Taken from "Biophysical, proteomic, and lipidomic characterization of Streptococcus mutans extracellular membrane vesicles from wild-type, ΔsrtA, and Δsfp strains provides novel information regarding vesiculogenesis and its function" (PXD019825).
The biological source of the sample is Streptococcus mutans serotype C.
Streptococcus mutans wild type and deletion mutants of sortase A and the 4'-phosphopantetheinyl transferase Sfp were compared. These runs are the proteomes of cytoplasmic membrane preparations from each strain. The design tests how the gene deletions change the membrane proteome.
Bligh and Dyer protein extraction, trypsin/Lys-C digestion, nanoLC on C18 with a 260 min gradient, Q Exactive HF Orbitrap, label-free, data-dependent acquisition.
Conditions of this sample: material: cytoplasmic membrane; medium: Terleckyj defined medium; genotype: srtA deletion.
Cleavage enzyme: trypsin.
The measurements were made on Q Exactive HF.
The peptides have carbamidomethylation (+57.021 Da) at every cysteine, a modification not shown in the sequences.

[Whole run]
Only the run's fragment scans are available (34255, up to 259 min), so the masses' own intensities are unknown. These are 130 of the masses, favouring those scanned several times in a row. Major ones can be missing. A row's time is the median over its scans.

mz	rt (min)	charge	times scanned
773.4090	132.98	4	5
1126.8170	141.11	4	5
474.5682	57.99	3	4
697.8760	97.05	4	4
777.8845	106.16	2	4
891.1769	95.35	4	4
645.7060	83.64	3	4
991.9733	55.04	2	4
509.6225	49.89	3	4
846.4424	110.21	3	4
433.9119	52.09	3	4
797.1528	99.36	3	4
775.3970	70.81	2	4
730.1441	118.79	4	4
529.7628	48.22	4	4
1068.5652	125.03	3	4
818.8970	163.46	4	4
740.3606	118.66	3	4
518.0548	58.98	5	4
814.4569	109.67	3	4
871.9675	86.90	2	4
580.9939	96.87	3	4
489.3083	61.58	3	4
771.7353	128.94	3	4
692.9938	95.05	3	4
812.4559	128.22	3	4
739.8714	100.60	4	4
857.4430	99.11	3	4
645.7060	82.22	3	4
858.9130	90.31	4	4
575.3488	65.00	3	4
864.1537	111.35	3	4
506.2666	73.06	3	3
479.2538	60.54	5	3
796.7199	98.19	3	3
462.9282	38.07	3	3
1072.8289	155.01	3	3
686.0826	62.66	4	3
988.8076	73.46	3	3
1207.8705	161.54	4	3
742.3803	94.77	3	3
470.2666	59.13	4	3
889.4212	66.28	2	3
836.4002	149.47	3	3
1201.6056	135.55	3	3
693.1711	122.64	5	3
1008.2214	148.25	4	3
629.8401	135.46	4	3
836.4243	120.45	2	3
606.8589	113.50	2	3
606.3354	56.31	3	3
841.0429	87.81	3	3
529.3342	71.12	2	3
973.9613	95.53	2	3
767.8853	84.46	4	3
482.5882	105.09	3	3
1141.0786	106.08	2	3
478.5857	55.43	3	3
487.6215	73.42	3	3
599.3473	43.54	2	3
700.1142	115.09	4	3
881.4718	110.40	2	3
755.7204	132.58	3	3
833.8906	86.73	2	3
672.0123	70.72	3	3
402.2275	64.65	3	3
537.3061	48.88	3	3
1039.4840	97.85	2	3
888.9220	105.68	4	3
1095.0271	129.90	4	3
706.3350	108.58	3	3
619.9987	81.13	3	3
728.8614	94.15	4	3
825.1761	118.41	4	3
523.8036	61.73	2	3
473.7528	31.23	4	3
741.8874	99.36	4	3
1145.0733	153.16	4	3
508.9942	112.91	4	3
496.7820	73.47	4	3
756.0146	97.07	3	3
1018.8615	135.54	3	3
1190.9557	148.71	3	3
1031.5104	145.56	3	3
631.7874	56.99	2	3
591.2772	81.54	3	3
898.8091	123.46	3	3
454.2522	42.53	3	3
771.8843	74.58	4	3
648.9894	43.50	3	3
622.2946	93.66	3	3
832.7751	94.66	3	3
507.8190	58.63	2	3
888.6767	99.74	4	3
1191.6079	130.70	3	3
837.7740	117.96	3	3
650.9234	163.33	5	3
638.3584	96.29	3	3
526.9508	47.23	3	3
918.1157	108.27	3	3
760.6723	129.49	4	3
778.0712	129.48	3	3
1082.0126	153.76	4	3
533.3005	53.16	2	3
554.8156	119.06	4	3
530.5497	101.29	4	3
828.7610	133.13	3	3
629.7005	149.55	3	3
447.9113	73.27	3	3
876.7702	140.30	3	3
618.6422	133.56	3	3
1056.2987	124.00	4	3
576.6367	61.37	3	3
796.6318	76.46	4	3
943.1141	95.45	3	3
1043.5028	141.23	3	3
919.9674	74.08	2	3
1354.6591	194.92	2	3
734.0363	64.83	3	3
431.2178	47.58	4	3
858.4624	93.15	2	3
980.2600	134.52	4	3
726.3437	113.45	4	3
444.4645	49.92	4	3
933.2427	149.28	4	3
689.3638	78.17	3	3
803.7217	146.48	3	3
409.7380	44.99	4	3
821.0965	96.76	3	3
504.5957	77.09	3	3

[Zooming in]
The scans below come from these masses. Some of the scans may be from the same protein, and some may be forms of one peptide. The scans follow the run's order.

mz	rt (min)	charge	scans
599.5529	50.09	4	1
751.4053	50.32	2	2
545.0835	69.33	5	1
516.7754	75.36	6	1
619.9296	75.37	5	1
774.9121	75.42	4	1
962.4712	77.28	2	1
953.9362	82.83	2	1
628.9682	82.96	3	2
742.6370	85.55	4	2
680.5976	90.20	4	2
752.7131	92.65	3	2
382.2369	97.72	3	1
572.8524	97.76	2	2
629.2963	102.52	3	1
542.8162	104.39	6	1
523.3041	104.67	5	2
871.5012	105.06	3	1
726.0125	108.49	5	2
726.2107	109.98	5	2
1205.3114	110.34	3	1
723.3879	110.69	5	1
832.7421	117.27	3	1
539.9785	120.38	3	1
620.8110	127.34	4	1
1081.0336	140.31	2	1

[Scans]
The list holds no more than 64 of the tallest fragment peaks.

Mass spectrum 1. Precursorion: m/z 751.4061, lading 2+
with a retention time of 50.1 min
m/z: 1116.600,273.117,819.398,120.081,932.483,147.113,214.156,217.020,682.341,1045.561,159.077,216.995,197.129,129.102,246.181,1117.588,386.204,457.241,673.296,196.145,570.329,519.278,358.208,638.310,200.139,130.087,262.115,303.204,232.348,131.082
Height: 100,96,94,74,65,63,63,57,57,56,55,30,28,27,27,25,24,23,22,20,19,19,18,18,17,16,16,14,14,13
Candidates:
  SANIALIHYTDGVK (99%)
Protein: Large ribosomal subunit protein uL2 (rplB, A0AAX1K108)
Peak labels: y1-H2O = 129.102, y1-NH3 = 130.087, a2 = 131.082, y1 = 147.113, b2 = 159.077, y2 = 246.181, b3 = 273.117, y3 = 303.204, a4 = 358.208, b4 = 386.204, b5 = 457.241, y5 = 519.278, b6 = 570.329, y6 = 682.341, y7 = 819.398, y8 = 932.483, y9 = 1045.561, y10 = 1116.600

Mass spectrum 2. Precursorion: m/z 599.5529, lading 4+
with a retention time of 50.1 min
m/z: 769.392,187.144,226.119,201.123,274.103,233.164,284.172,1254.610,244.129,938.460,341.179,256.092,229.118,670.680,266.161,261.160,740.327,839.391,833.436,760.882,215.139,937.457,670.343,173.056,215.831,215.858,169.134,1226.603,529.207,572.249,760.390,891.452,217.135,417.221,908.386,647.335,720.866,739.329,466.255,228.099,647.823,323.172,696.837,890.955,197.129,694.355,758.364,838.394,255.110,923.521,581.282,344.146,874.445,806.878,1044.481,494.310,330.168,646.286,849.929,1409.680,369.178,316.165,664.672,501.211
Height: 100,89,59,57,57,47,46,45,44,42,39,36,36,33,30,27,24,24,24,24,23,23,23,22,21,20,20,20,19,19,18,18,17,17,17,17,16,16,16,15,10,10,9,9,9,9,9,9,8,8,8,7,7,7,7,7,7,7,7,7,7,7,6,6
Candidates:
  GDTIDLDKPFAEDAERQPIHK (99%)
Protein: ATP synthase subunit beta (atpD, P95789)
Peak labels: b2 = 173.056, b3-H2O = 256.092, y2-H2O = 266.161, b3 = 274.103, y2 = 284.172, PFA internal = 316.165, DTI internal = 330.168, DLD internal = 344.146, b4-H2O = 369.178, y4 = 494.310, y11++ = 647.335, y17+++ = 670.343, y17+++ isotope = 670.680, y12++ = 720.866, y13-H2O++ = 760.390, y13-NH3++ = 760.882, y13++ = 769.392, y14++ = 833.436, y15++ = 890.955, y15++ isotope = 891.452, b9-H2O = 937.457

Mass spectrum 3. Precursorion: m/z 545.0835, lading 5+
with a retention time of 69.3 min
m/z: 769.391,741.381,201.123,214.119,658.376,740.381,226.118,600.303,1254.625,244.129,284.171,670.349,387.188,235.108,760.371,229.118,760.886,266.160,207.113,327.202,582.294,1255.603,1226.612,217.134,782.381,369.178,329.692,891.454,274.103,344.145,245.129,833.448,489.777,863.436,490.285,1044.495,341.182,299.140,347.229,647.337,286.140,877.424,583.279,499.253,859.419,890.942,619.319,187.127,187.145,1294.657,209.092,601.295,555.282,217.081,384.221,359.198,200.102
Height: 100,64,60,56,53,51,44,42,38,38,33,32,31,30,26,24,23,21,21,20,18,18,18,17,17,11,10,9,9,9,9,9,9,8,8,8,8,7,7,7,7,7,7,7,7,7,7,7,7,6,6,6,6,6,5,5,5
Against scan 2, this peptide measures about 326.20 Da heavier. Shared peaks include scan 2's y2, y11++, y13++, y14++, y15++ and y17+++. Shifted by that mass: scan 2's b2 to 499.253 (b5 here), b3 to 600.303 (b6 here).
Candidates:
  NVLGDTIDLDKPFAEDAERQPIHK (99%)
Protein: ATP synthase subunit beta (atpD, P95789)
Peak labels: ID-CO internal = 201.123, b2 = 214.119, DT internal = 217.081, PF-CO internal = 217.134, QP internal = 226.118, ID internal = 229.118, DK internal = 244.129, PF internal = 245.129, y2-H2O = 266.160, GDT internal = 274.103, y2 = 284.171, LGD internal = 286.140, b3 = 327.202, DKP internal = 341.182, DLD internal = 344.145, b4 = 384.221, LGDT internal = 387.188, y8++ = 489.777, b5 = 499.253, b6-H2O = 582.294, b6-NH3 = 583.279, b6 = 600.303, y11++ = 647.337, y17+++ = 670.349, b14-H2O++ = 741.381, y13-H2O++ = 760.371, y13-NH3++ = 760.886, y13++ = 769.391, y14++ = 833.448, b16-H2O++ = 863.436, y15++ = 890.942, y22++ = 1254.625

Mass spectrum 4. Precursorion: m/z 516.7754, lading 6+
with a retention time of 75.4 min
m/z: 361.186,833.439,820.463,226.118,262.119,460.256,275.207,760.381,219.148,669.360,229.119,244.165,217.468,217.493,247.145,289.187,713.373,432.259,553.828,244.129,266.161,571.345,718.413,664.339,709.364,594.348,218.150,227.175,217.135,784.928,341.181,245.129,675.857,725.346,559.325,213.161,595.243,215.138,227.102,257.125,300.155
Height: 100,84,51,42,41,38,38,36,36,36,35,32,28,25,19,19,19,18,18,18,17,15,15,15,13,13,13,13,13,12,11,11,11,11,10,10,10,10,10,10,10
Candidates:
  VFNVLGDTIDLDKPFAEDAERQPIHKK (90%)
Protein: ATP synthase subunit beta (atpD, P95789)
Peak labels: a2 = 219.148, b2 = 247.145, y2 = 275.207, DKP internal = 341.181, b3 = 361.186, a4 = 432.259, b4 = 460.256, y9++ = 553.828, y11++ = 675.857, y13++ = 784.928, y14++ = 833.439

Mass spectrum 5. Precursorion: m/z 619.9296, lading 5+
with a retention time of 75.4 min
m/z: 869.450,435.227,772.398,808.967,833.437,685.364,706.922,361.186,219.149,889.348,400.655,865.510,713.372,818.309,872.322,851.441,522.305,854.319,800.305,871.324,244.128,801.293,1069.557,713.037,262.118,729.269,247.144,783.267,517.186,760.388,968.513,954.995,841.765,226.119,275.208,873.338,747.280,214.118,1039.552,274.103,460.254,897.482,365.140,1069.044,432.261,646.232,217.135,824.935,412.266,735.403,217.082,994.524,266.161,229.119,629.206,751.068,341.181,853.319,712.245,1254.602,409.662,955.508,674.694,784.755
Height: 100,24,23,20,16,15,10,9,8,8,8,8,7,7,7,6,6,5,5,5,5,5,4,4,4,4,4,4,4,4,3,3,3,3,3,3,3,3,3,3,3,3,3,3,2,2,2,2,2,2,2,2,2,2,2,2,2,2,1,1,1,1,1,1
The same neutral mass as scan 4, in a different charge state and at about the same time. Shared peaks include scan 4's b2, b3, b4, y2 and y14++.
Candidates:
  VFNVLGDTIDLDKPFAEDAERQPIHKK (90%)
Protein: ATP synthase subunit beta (atpD, P95789)
Peak labels: a2 = 219.149, b2 = 247.144, y2 = 275.208, b3 = 361.186, y3 = 412.266, a4 = 432.261, b4 = 460.254, y17+++ = 674.694, y18+++ = 713.037, y18+++ isotope = 713.372, y14++ = 833.437, y22+++ = 841.765, y15++ = 897.482, y16++ = 954.995, y18++ = 1069.044
Looks chimeric with: TDDNAETAAVPSYSFIR/3 at m/z 619.63, with b2 = 217.082, b5 = 517.186, y4 = 522.305, b6 = 646.232, y5 = 685.364, b7 = 747.280, y6 = 772.398, b8 = 818.309, y7 = 869.450, b9 = 889.348, y8 = 968.513, y9 = 1039.552

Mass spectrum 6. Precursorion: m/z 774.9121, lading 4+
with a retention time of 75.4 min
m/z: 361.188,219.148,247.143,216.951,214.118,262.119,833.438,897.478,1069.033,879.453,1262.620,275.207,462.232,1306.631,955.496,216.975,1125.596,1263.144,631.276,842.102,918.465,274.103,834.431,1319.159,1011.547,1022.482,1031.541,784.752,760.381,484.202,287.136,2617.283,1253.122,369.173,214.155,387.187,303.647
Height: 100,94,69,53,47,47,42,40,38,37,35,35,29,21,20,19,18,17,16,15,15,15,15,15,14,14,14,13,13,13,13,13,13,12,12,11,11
Candidates:
  VFNVLGDTIDLDKPFAEDAERQPIHKK isolated at M+1 (90%)
Protein: ATP synthase subunit beta (atpD, P95789)
Peak labels: NV internal = 214.118, a2 = 219.148, b2 = 247.143, FN internal = 262.119, GDT internal = 274.103, y2 = 275.207, b3 = 361.188, LGDT internal = 387.187, PFAEDA internal = 631.276, y14++ = 833.438, y23+++ = 879.453, y15++ = 897.478, y17++ = 1011.547, b19-NH3++ = 1022.482, y19++ = 1125.596, y22-H2O++ = 1253.122

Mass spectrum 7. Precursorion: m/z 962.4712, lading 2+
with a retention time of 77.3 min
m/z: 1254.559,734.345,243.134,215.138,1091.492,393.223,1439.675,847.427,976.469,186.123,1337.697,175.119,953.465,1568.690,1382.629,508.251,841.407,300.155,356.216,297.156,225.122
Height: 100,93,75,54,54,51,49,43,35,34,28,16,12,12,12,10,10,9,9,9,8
Candidates:
  EILEGKYDELPEDAFR (99%)
Protein: ATP synthase subunit beta (atpD, P95789)
Peak labels: y1 = 175.119, GK internal = 186.123, a2 = 215.138, b2-H2O = 225.122, b2 = 243.134, LEG internal = 300.155, b3 = 356.216, y3 = 393.223, y4 = 508.251, y6 = 734.345, y14++ = 841.407, y7 = 847.427, prec-H2O++ = 953.465, y8 = 976.469, y9 = 1091.492, y10 = 1254.559, y12 = 1439.675

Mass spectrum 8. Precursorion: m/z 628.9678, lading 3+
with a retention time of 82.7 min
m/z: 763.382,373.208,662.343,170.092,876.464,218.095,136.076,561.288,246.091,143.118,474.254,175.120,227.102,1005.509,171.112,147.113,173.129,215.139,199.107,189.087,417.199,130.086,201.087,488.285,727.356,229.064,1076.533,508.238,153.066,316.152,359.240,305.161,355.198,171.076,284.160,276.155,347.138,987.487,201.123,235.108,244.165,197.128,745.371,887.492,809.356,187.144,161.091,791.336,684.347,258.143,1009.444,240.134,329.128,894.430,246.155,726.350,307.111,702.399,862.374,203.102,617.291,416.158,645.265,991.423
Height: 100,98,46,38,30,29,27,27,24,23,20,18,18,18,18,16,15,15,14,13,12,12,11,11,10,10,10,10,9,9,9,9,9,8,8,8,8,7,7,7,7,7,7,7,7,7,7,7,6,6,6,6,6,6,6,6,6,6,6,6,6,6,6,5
Candidates:
  NMTSLDFAEITTSTPEK (99%)
Protein: Large ribosomal subunit protein uL2 (rplB, A0AAX1K108)
Peak labels: y1-NH3 = 130.086, y1 = 147.113, TS-CO internal = 161.091, TS-H2O internal = 171.076, TP-CO internal = 171.112, SL-CO internal = 173.129, IT-CO internal = 187.144, TS internal = 189.087, IT-H2O internal = 197.128, TP internal = 199.107, AE internal = 201.087, SL internal = 201.123, TT internal = 203.102, IT internal = 215.139, a2 = 218.095, PE internal = 227.102, b2-NH3 = 229.064, b2 = 246.091, y2-H2O = 258.143, y2 = 276.155, SLD internal = 316.152, b3-H2O = 329.128, b3 = 347.138, y3-H2O = 355.198, y3 = 373.208, b4-H2O = 416.158, TSLD internal = 417.199, y4 = 474.254, y5 = 561.288, y6 = 662.343, y7-H2O = 745.371, y7 = 763.382, b7-H2O = 791.336, b7 = 809.356, b8-H2O = 862.374, y8 = 876.464, y9-H2O = 987.487, b9-H2O = 991.423, y9 = 1005.509, y10 = 1076.533

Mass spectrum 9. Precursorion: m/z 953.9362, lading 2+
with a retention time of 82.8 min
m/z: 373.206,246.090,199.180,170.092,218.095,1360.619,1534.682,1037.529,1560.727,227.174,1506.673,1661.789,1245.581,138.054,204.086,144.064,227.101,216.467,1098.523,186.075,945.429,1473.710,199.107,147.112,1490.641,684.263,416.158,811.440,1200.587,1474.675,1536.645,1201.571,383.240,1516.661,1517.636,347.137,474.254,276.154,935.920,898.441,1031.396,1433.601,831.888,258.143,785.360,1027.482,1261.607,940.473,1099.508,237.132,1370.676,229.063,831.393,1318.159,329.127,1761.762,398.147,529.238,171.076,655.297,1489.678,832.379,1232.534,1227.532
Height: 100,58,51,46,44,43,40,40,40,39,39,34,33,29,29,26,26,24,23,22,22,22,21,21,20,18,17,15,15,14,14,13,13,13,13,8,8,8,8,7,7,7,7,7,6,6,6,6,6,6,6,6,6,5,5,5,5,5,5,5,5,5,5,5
Compared with scan 8, the neutral mass is about 21.98 Da heavier. Shared peaks include that scan's b2, b3, y1, y2, y3 and y4. Moved by the same mass: scan 8's y9 to 1027.482, y10 to 1098.523.
Candidates:
  NMTSLDFAEITTSTPEK + a sodium ion in place of a proton (+21.982 Da) (site open) (90%)
Protein: Large ribosomal subunit protein uL2 (rplB, A0AAX1K108)
Peak labels: y1 = 147.112, TP internal = 199.107, a2 = 218.095, PE internal = 227.101, b2-NH3 = 229.063, b2 = 246.090, y2-H2O = 258.143, y2 = 276.154, b3-H2O = 329.127, b3 = 347.137, y3 = 373.206, b4-H2O = 416.158, y4 = 474.254, b5-H2O = 529.238, y15++ = 831.393, y15++ isotope = 831.888, prec-NH3++ = 945.429, y9 = 1027.482, b9 = 1031.396, y10 = 1098.523, b11-H2O = 1227.532, y11 = 1245.581, y12 = 1360.619, b13 = 1433.601, y13 = 1473.710, b14-H2O = 1516.661, b14-NH3 = 1517.636, y14 = 1560.727, y15 = 1661.789

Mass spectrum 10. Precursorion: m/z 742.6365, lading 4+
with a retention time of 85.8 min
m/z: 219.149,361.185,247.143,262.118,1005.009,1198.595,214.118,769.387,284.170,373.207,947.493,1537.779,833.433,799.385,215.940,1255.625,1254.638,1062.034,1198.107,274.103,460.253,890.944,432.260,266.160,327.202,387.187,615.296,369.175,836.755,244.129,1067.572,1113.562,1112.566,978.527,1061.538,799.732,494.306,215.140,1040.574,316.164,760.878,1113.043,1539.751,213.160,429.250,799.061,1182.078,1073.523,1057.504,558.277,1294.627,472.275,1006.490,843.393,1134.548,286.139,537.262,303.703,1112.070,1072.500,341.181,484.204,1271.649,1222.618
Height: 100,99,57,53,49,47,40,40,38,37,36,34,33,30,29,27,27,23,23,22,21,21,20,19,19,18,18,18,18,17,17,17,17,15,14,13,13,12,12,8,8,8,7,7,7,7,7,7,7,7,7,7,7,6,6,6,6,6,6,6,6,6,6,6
Relative to scan 4, the neutral mass is about 128.09 Da lighter. Recurring here: scan 4's b2, b3 and b4. Moved by the same mass, divided by the ion's charge: scan 4's y14++ to 769.387 (y13++ here).
Candidates:
  VFNVLGDTIDLDKPFAEDAERQPIHK (99%)
Protein: ATP synthase subunit beta (atpD, P95789)
Peak labels: VL internal = 213.160, NV internal = 214.118, TI internal = 215.140, a2 = 219.149, DK internal = 244.129, b2 = 247.143, FN internal = 262.118, y2-H2O = 266.160, GDT internal = 274.103, y2 = 284.170, LGD internal = 286.139, PFA internal = 316.164, NVL internal = 327.202, DKP internal = 341.181, b3 = 361.185, LGDT internal = 387.187, a4 = 432.260, b4 = 460.253, y4 = 494.306, y13-NH3++ = 760.878, y13++ = 769.387, y21+++ = 799.061, y14++ = 833.433, y22+++ = 836.755, y15++ = 890.944, y16++ = 947.493, y17++ = 1005.009, b10-NH3 = 1057.504, y18++ = 1061.538, y18++ isotope = 1062.034, y19++ = 1112.070, y21++ = 1198.107, y10 = 1222.618, y22++ = 1254.638, y13 = 1537.779

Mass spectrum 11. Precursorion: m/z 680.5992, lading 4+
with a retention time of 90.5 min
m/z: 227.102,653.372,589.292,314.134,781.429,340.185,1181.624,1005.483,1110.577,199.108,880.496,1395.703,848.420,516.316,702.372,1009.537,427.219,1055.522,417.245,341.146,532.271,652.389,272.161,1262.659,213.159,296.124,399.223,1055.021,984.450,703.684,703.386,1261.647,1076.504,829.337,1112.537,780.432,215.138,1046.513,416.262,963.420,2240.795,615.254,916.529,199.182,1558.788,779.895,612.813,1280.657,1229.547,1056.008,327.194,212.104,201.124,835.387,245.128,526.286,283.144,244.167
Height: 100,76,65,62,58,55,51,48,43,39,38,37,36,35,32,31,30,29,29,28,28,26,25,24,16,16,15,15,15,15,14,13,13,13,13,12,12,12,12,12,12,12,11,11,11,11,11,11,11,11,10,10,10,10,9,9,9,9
Candidates:
  ALSPEIVGQEHYDVATEVQHVLQ[Deamidated]R (95%)
Protein: ATP synthase subunit beta (atpD, P95789)
Peak labels: PE-CO internal = 199.108, LS internal = 201.124, IV internal = 213.159, PE internal = 227.102, a3 = 244.167, b3 = 272.161, SPE-H2O internal = 296.124, SPE internal = 314.134, y5++ = 327.194, PEI internal = 340.185, EIVG internal = 399.223, y3 = 417.245, LSPE internal = 427.219, y4 = 516.316, y5 = 653.372, y18+++ = 703.684, y13++ = 779.895, y6 = 781.429, y14++ = 848.420, y7 = 880.496, y17++ = 1005.483, y8 = 1009.537, y18-NH3++ = 1046.513, y18++ = 1055.021, y18++ isotope = 1055.522, y9 = 1110.577, y10 = 1181.624, y12 = 1395.703, y13 = 1558.788

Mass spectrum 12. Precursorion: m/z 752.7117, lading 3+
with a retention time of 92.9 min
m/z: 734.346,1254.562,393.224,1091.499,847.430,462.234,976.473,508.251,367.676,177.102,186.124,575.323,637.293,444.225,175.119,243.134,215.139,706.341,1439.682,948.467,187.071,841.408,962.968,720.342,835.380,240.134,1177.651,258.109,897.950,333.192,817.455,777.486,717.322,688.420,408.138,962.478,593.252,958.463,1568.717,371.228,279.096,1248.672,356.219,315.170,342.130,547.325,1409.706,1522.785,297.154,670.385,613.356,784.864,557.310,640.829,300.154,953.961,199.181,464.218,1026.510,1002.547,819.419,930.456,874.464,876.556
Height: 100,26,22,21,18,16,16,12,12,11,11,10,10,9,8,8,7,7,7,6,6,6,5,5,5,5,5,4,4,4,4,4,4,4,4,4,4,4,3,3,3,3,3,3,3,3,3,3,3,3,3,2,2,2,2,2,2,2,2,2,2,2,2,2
Against scan 7, this peptide measures about 332.19 Da heavier. The peaks in common include that scan's y4, y6, y7, y8, y9, y10, y12 and y14++. Shifted by that mass: that scan's b2 to 575.323 (b5 here).
Candidates:
  GFKEILEGKYDELPEDAFR (99%)
Protein: ATP synthase subunit beta (atpD, P95789)
Peak labels: y1 = 175.119, a2 = 177.102, GK internal = 186.124, EG internal = 187.071, EI-CO internal = 215.139, EI internal = 243.134, YD internal = 279.096, LEG internal = 300.154, b3 = 333.192, PED internal = 342.130, EIL internal = 356.219, y6++ = 367.676, KEI internal = 371.228, y3 = 393.224, YDE internal = 408.138, b4-H2O = 444.225, b4 = 462.234, y4 = 508.251, a5 = 547.325, b5-H2O = 557.310, b5 = 575.323, y5 = 637.293, b11++ = 640.829, b6-H2O = 670.385, y6-NH3 = 717.322, y12++ = 720.342, y6 = 734.346, y13++ = 784.864, y14++ = 841.408, y7 = 847.430, b8 = 874.464, y15++ = 897.950, y16-NH3++ = 953.961, y8-H2O = 958.463, y16++ = 962.478, y8 = 976.473, y17++ = 1026.510, y9 = 1091.499, y10 = 1254.562, b12 = 1409.706, y12 = 1439.682, b13 = 1522.785, y13 = 1568.717

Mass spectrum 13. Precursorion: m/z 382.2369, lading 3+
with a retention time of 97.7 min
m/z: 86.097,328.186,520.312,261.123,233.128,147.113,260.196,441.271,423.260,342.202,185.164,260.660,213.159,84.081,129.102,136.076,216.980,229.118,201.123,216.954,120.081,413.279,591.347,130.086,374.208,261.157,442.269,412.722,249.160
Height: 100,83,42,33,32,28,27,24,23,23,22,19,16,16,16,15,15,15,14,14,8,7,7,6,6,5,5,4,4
Candidates:
  VIDLLAPYLK (99%)
Protein: ATP synthase subunit beta (atpD, P95789)
Peak labels: K-NH3 immonium = 84.081, L/I immonium = 86.097, y1-H2O = 129.102, y1-NH3 = 130.086, Y immonium = 136.076, y1 = 147.113, a2 = 185.164, ID-CO internal = 201.123, b2 = 213.159, ID internal = 229.118, PY-CO internal = 233.128, y2 = 260.196, y4++ = 260.660, PY internal = 261.123, b3 = 328.186, IDL internal = 342.202, PYL internal = 374.208, y3 = 423.260, b4 = 441.271, y4 = 520.312, y5 = 591.347

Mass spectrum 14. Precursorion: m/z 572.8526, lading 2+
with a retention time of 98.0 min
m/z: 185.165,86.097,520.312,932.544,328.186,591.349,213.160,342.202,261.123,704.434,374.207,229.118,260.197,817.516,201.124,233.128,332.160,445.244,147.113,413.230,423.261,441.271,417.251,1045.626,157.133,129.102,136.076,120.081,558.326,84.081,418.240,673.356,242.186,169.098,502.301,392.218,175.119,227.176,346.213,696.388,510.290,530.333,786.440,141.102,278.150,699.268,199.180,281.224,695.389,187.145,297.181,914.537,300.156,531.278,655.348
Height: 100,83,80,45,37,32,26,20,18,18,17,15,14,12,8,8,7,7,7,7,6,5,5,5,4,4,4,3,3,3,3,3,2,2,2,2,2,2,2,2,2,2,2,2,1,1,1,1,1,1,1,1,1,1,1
The same neutral mass as scan 13, at another charge and at about the same time. Shared peaks include scan 13's b2, b3, b4, y1, y2, y3, y4 and y5.
Candidates:
  VIDLLAPYLK (99%)
Protein: ATP synthase subunit beta (atpD, P95789)
Peak labels: K-NH3 immonium = 84.081, L/I immonium = 86.097, y1-H2O = 129.102, Y immonium = 136.076, AP-CO internal = 141.102, y1 = 147.113, AP internal = 169.098, a2 = 185.165, LL-CO internal = 199.180, ID-CO internal = 201.124, b2 = 213.160, LL internal = 227.176, ID internal = 229.118, PY-CO internal = 233.128, y2-H2O = 242.186, y2 = 260.197, PY internal = 261.123, b3 = 328.186, APY internal = 332.160, IDL internal = 342.202, PYL internal = 374.207, y3 = 423.261, b4 = 441.271, LAPY internal = 445.244, y4-H2O = 502.301, y4 = 520.312, y5 = 591.349, y6 = 704.434, y7 = 817.516, y8-H2O = 914.537, y8 = 932.544, y9 = 1045.626

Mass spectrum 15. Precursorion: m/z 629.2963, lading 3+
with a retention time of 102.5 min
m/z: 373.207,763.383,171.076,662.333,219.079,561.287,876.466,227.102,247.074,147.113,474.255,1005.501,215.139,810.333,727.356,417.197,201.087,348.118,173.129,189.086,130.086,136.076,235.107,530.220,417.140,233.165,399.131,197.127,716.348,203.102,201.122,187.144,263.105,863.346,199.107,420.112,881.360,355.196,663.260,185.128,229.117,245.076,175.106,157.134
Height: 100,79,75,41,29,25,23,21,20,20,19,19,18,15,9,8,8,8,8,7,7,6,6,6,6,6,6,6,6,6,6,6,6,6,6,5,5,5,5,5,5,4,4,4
Compared with scan 8, this peptide measures about 0.99 Da heavier. The peaks in common include scan 8's y1, y3, y4, y5, y6, y7, y8 and y9. Moved by the same mass: scan 8's b2 to 247.074, b3 to 348.118, b7 to 810.333.
Candidates:
  N[Deamidated]MTSLDFAEITTSTPEK (98%)
Protein: Large ribosomal subunit protein uL2 (rplB, A0AAX1K108)
Peak labels: y1-NH3 = 130.086, y1 = 147.113, TS-H2O internal = 171.076, SL-CO internal = 173.129, TT-CO internal = 175.106, IT-CO internal = 187.144, TS internal = 189.086, IT-H2O internal = 197.127, TP internal = 199.107, AE internal = 201.087, SL internal = 201.122, TT internal = 203.102, IT internal = 215.139, a2 = 219.079, PE internal = 227.102, y4-NH3++ = 229.117, b2 = 247.074, b3 = 348.118, y3-H2O = 355.196, y3 = 373.207, b4-H2O = 417.140, TSLD internal = 417.197, y4 = 474.255, y5 = 561.287, y6 = 662.333, b6 = 663.260, y7 = 763.383, b7 = 810.333, y8 = 876.466, y9 = 1005.501

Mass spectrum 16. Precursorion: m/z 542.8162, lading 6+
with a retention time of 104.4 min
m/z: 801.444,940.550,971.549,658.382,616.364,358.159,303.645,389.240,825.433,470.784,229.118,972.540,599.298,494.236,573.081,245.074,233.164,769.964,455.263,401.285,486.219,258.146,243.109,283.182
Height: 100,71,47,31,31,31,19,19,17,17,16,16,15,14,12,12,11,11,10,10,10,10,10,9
Candidates:
  VGNALPLANIPVGTFIHNIELKPGKGAELIR (60%)
  another sequence or form (40%)
Protein: Large ribosomal subunit protein uL2 (rplB, A0AAX1K108), if the peptide is right
Peak labels: GNA internal = 243.109, VGT internal = 258.146, y3 = 401.285, b5 = 455.263, y9++ = 470.784, HNIE internal = 494.236, y6 = 658.382, y9 = 940.550, b19++ = 971.549

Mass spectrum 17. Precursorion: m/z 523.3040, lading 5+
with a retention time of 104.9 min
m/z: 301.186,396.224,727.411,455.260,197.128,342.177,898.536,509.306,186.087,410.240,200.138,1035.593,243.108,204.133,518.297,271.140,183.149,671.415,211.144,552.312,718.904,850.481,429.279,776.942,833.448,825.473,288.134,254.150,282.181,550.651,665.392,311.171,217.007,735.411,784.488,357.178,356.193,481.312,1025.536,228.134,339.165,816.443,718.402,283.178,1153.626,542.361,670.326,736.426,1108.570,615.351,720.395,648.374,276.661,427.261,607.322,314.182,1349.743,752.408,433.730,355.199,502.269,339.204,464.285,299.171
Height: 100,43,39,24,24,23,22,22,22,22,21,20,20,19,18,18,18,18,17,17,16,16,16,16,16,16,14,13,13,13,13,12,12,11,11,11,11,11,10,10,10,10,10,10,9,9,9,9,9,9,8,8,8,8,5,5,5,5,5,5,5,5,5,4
Candidates:
  VGNALPLANIPVGTFIHNIELKPGK (99%)
Protein: Large ribosomal subunit protein uL2 (rplB, A0AAX1K108)
Peak labels: LP-CO internal = 183.149, NA internal = 186.087, PV internal = 197.128, NI-CO internal = 200.138, y2 = 204.133, LP internal = 211.144, NI internal = 228.134, GNA internal = 243.108, PVG internal = 254.150, b3 = 271.140, ALP internal = 282.181, y3-H2O = 283.178, NAL internal = 299.171, y3 = 301.186, a4 = 314.182, NIE-H2O internal = 339.165, b4 = 342.177, PVGT internal = 355.199, GNAL internal = 356.193, NIE internal = 357.178, NALP internal = 396.224, y4 = 429.279, b5 = 455.260, PLANI internal = 509.306, y9++ = 518.297, y5 = 542.361, y15+++ = 550.651, b6 = 552.312, PVGTFI internal = 615.351, y11++ = 648.374, b7 = 665.392, y6 = 671.415, y13-H2O++ = 718.402, y13-NH3++ = 718.904, y13++ = 727.411, b8 = 736.426, y14++ = 776.942, y7 = 784.488, y15++ = 825.473, b9-NH3 = 833.448, b9 = 850.481, y8 = 898.536, y9 = 1035.593

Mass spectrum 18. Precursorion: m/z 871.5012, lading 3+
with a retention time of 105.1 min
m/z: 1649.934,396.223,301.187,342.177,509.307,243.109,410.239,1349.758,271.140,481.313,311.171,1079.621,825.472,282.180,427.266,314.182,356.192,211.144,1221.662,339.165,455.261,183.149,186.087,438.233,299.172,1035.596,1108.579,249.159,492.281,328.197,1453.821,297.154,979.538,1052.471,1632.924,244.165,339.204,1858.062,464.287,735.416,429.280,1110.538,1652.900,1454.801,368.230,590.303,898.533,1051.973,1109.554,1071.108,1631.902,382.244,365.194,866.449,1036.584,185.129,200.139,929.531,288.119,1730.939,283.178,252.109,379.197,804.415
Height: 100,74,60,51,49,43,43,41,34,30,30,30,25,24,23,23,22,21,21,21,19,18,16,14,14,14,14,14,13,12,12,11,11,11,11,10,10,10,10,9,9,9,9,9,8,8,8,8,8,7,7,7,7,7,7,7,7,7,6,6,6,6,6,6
The same neutral mass as scan 17, at another charge and at about the same time. Shared peaks include that scan's b3, b4, b5, y3, y4, y8, y9 and y15++.
Candidates:
  VGNALPLANIPVGTFIHNIELKPGK (90%)
Protein: Large ribosomal subunit protein uL2 (rplB, A0AAX1K108)
Peak labels: GNA internal = 243.109, b3 = 271.140, ALP internal = 282.180, y3-H2O = 283.178, NAL internal = 299.172, y3 = 301.187, a4 = 314.182, b4 = 342.177, GNAL internal = 356.192, IHN internal = 365.194, NALP internal = 396.223, a5 = 427.266, y4 = 429.280, b5-NH3 = 438.233, b5 = 455.261, PLANI internal = 509.307, y15++ = 825.472, y8 = 898.533, y9 = 1035.596, y20-NH3++ = 1071.108, y20++ = 1079.621, y13 = 1453.821, y15 = 1649.934

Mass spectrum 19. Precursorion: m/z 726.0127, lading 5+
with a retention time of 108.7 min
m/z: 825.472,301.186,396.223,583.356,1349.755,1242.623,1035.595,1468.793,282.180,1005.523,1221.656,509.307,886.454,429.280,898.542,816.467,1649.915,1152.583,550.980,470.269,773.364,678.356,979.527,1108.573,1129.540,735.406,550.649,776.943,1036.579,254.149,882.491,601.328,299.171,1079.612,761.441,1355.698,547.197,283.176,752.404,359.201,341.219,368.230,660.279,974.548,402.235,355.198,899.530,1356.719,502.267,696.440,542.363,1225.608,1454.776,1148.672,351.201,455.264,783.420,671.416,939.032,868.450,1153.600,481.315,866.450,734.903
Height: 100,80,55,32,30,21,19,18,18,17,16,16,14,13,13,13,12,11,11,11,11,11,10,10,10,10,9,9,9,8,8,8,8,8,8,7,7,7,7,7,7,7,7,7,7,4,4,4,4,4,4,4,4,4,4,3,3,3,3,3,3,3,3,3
Against scan 17, the neutral mass is about 1013.54 Da heavier. The peaks in common include scan 17's y4, y5, y6, y8, y9, y14++, y15++ and y15+++. Moved by the same mass: scan 17's b4 to 1355.698 (b14 here), b5 to 1468.793 (b15 here).
Candidates:
  IISGSEADIKVGNALPLANIPVGTFIHNIELKPGK (90%)
Protein: Large ribosomal subunit protein uL2 (rplB, A0AAX1K108)
Peak labels: PVG internal = 254.149, ALP internal = 282.180, y3-H2O = 283.176, NAL internal = 299.171, y3 = 301.186, PVGT internal = 355.198, NALP internal = 396.223, y4 = 429.280, PVGTF internal = 502.267, PLANI internal = 509.307, y5 = 542.363, y15+++ = 550.649, y15+++ isotope = 550.980, y6 = 671.416, b14++ = 678.356, b15++ = 734.903, b8 = 773.364, y14++ = 776.943, b16++ = 783.420, y15-H2O++ = 816.467, y15++ = 825.472, b9-H2O = 868.450, b9 = 886.454, y8 = 898.542, y17++ = 939.032, y18++ = 974.548, y9 = 1035.595, y20++ = 1079.612, y10 = 1148.672, b12-NH3 = 1153.600, b14 = 1355.698, b15 = 1468.793, y15 = 1649.915

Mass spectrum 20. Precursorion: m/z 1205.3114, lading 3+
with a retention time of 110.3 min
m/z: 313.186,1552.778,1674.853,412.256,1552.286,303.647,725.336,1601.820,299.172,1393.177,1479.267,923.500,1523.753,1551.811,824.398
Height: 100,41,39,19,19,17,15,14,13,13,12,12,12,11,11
Candidates:
  IAQVVGPVVDVAFATDDKLPEINNALVVYKDGDK isolated at M+1 (55%)
  another sequence or form (45%)
Protein: ATP synthase subunit beta (atpD, P95789), if the peptide is right
Peak labels: AQV internal = 299.172, b3 = 313.186, b4 = 412.256, y6 = 725.336, y8 = 923.500, y29++ = 1551.811, y15 = 1674.853

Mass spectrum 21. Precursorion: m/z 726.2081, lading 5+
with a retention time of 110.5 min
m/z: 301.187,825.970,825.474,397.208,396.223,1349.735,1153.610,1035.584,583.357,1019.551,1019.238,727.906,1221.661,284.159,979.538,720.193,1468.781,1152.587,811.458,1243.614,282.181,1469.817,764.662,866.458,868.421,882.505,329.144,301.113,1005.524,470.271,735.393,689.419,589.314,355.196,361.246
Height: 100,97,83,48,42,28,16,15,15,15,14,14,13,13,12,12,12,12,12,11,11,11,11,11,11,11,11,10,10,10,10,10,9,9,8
Candidates:
  IISGSEADIKVGNALPLANIPVGTFIHN[Deamidated]IELKPGK (15%)
  IISGSEADIKVGNALPLAN[Deamidated]IPVGTFIHNIELKPGK (10%)
  IISGSEADIKVGN[Deamidated]ALPLANIPVGTFIHNIELKPGK (5%)
  another sequence or form (70%)
The site of the modification is ambiguous.
Protein: Large ribosomal subunit protein uL2 (rplB, A0AAX1K108), if the peptide is right
Peak labels for the leading candidate: ALP internal = 282.181, y3-NH3 = 284.159, y3 = 301.187, PVGT internal = 355.196, NALP internal = 396.223, y13++ = 727.906, y15++ = 825.970, y16++ = 882.505, y9-NH3 = 1019.551, b12-NH3 = 1153.610, b15 = 1468.781, b29-H2O++ = 1469.817

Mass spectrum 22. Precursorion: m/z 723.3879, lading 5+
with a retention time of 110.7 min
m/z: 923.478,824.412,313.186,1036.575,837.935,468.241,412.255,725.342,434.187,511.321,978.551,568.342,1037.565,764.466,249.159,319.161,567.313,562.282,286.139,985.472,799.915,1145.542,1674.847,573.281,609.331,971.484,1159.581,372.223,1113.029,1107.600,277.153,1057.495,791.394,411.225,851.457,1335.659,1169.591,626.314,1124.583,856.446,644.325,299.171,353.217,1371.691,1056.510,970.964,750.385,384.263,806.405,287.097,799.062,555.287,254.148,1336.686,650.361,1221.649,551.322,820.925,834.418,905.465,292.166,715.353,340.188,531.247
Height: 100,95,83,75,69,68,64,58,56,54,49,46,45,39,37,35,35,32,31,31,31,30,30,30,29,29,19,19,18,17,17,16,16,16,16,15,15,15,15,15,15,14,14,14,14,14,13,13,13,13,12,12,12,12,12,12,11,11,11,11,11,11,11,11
Candidates:
  IAQVVGPVVDVAFATDDKLPEINNALVVYKDGDK (99%)
Protein: ATP synthase subunit beta (atpD, P95789)
Peak labels: VGP internal = 254.148, DVA internal = 286.139, YK internal = 292.166, AQV internal = 299.171, b3 = 313.186, y3 = 319.161, LPE internal = 340.188, VVGP internal = 353.217, PVVD internal = 411.225, b4 = 412.255, y4 = 434.187, b5 = 511.321, b6-NH3 = 551.322, y5 = 562.282, b6 = 568.342, y6 = 725.342, b8 = 764.466, y7-H2O = 806.405, y7 = 824.412, y15++ = 837.935, y8-H2O = 905.465, y8 = 923.478, b10 = 978.551, y9 = 1036.575, y10 = 1107.600, y21++ = 1159.581, y11 = 1221.649, y15 = 1674.847

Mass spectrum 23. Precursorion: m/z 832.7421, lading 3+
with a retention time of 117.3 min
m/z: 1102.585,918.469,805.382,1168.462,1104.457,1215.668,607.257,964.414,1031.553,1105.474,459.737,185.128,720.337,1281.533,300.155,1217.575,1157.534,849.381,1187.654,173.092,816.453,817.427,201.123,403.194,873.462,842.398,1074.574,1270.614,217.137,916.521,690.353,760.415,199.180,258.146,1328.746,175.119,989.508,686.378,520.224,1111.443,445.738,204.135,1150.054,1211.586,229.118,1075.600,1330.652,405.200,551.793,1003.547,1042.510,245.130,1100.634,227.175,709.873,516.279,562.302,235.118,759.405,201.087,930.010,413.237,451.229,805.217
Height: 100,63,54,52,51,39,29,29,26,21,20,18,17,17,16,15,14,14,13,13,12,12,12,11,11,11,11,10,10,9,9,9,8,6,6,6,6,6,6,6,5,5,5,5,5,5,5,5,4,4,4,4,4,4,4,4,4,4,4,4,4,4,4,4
Candidates:
  YRELQDIIAILGM[Oxidation]DELSDEEK (99%)
Protein: ATP synthase subunit beta (atpD, P95789)
Peak labels: IA internal = 185.128, II-CO internal = 199.180, LS internal = 201.123, II internal = 227.175, DI internal = 229.118, y2-H2O = 258.146, b6++ = 403.194, y3 = 405.200, DIIA internal = 413.237, b7-NH3++ = 451.229, b7++ = 459.737, b8++ = 516.279, y4 = 520.224, b9++ = 551.793, b4 = 562.302, y5 = 607.257, b5 = 690.353, y6 = 720.337, b6 = 805.382, y7 = 849.381, b7 = 918.469, y8 = 964.414, b8 = 1031.553, b9 = 1102.585, y9 = 1111.443, y10 = 1168.462, b10 = 1215.668, y11 = 1281.533, b11 = 1328.746

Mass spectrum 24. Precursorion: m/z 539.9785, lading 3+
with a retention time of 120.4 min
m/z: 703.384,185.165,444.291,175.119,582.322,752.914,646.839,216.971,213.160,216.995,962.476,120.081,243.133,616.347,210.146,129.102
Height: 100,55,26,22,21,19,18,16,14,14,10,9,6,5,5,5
Candidates:
  IVLEVALELGDGLVR and a sodium ion in place of a proton (+21.982 Da), position not fixed by the fragments (90%)
Protein: ATP synthase subunit beta (atpD, P95789)
Peak labels: y1 = 175.119, a2 = 185.165, b2 = 213.160, LE internal = 243.133, y4 = 444.291, y11++ = 582.322, y6 = 616.347, y12++ = 646.839, y13++ = 703.384, y14++ = 752.914

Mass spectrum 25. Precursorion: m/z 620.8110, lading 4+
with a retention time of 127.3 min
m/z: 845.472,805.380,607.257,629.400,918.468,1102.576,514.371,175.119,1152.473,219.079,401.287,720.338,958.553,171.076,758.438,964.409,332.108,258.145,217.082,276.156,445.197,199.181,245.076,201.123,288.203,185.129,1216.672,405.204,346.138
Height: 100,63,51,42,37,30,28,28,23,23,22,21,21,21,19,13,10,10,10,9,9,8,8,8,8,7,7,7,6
Compared with scan 23, the neutral mass is about 15.99 Da lighter. Recurring here: scan 23's b6, b7, b9, y3, y5, y6 and y8. Moved by the same mass: that scan's y10 to 1152.473.
Candidates:
  YRELQDIIAILGMDELSDEEK (90%)
Protein: ATP synthase subunit beta (atpD, P95789)
Peak labels: IA internal = 185.129, LS internal = 201.123, DE-CO internal = 217.082, DE internal = 245.076, y2-H2O = 258.145, y2 = 276.156, SDE internal = 332.108, y3 = 405.204, y5 = 607.257, y6 = 720.338, b6 = 805.380, b7 = 918.468, y8 = 964.409, b9 = 1102.576, y10 = 1152.473
Looks chimeric with: DMQDTFYISEDILLR/3 at m/z 620.30, with y1 = 175.119, y2 = 288.203, y3 = 401.287, y4 = 514.371, y5 = 629.400, y6 = 758.438, y7 = 845.472, y8 = 958.553

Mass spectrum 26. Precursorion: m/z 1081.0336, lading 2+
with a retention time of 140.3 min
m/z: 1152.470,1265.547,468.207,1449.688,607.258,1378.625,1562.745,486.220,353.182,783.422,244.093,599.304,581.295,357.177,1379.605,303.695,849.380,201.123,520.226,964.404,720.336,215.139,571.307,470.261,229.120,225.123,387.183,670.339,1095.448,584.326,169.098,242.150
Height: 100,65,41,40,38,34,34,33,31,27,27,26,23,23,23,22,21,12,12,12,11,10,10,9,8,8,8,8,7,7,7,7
Compared with scan 25, the neutral mass is about 319.16 Da lighter. The peaks in common include that scan's y5, y6, y8 and y10. Moved by the same mass: that scan's b6 to 486.220 (b4 here), b7 to 599.304 (b5 here), b9 to 783.422 (b7 here).
Candidates:
  ELQDIIAILGMDELSDEEK (99%)
Protein: ATP synthase subunit beta (atpD, P95789)
Peak labels: LS internal = 201.123, a2 = 215.139, b2-H2O = 225.123, DI internal = 229.120, LQ internal = 242.150, QD internal = 244.093, b3-H2O = 353.182, LQD internal = 357.177, y3-H2O = 387.183, b4-H2O = 468.207, LQDI internal = 470.261, b4 = 486.220, y4 = 520.226, a5 = 571.307, b5-H2O = 581.295, b5 = 599.304, y5 = 607.258, y6 = 720.336, b7 = 783.422, y7 = 849.380, y8 = 964.404, y9 = 1095.448, y10 = 1152.470, y11 = 1265.547, y12 = 1378.625, y13 = 1449.688, y14 = 1562.745

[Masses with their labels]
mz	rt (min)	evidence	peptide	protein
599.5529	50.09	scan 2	GDTIDLDKPFAEDAERQPIHK	atpD
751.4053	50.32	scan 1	SANIALIHYTDGVK	rplB
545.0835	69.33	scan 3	NVLGDTIDLDKPFAEDAERQPIHK	atpD
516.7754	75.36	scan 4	VFNVLGDTIDLDKPFAEDAERQPIHKK	atpD
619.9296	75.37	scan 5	VFNVLGDTIDLDKPFAEDAERQPIHKK	atpD
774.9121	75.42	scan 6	VFNVLGDTIDLDKPFAEDAERQPIHKK isolated at M+1	atpD
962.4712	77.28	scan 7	EILEGKYDELPEDAFR	atpD
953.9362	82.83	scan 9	NMTSLDFAEITTSTPEK with a sodium ion in place of a proton (+21.982 Da); the site is not settled	rplB
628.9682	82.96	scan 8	NMTSLDFAEITTSTPEK	rplB
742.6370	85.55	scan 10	VFNVLGDTIDLDKPFAEDAERQPIHK	atpD
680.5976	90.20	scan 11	ALSPEIVGQEHYDVATEVQHVLQ[Deamidated]R	atpD
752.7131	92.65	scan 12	GFKEILEGKYDELPEDAFR	atpD
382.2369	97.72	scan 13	VIDLLAPYLK	atpD
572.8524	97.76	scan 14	VIDLLAPYLK	atpD
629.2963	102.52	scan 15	N[Deamidated]MTSLDFAEITTSTPEK	rplB
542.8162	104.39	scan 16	VGNALPLANIPVGTFIHNIELKPGKGAELIR (uncertain)	rplB, if the peptide is right
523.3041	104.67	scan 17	VGNALPLANIPVGTFIHNIELKPGK	rplB
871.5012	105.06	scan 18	VGNALPLANIPVGTFIHNIELKPGK	rplB
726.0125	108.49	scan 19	IISGSEADIKVGNALPLANIPVGTFIHNIELKPGK	rplB
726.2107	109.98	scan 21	IISGSEADIKVGNALPLANIPVGTFIHN[Deamidated]IELKPGK (only a guess)	rplB, if the peptide is right
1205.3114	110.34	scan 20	IAQVVGPVVDVAFATDDKLPEINNALVVYKDGDK isolated at M+1 (uncertain)	atpD, if the peptide is right
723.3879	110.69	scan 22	IAQVVGPVVDVAFATDDKLPEINNALVVYKDGDK	atpD
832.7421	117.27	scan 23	YRELQDIIAILGM[Oxidation]DELSDEEK	atpD
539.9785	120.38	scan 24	IVLEVALELGDGLVR with a sodium ion in place of a proton (+21.982 Da); the site is not settled	atpD
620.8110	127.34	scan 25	YRELQDIIAILGMDELSDEEK	atpD
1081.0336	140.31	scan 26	ELQDIIAILGMDELSDEEK	atpD

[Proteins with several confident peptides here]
- Scans 1, 8, 9, 15, 17, 18 and 19: 4 peptides of Large ribosomal subunit protein uL2 (rplB, A0AAX1K108). These scans cover residues 15-31, 88-101 and 116-150 of its 277 residues. Scans 16 and 21 may belong here too.
- Scans 2, 3, 4, 5, 6, 7, 10, 11, 12, 13, 14, 22, 23, 24, 25 and 26: 12 peptides of ATP synthase subunit beta (atpD, P95789). These scans cover residues 6-39, 43-57, 92-118, 138-147, 350-394 and 433-451 of its 468 residues. Scan 20 may belong here too.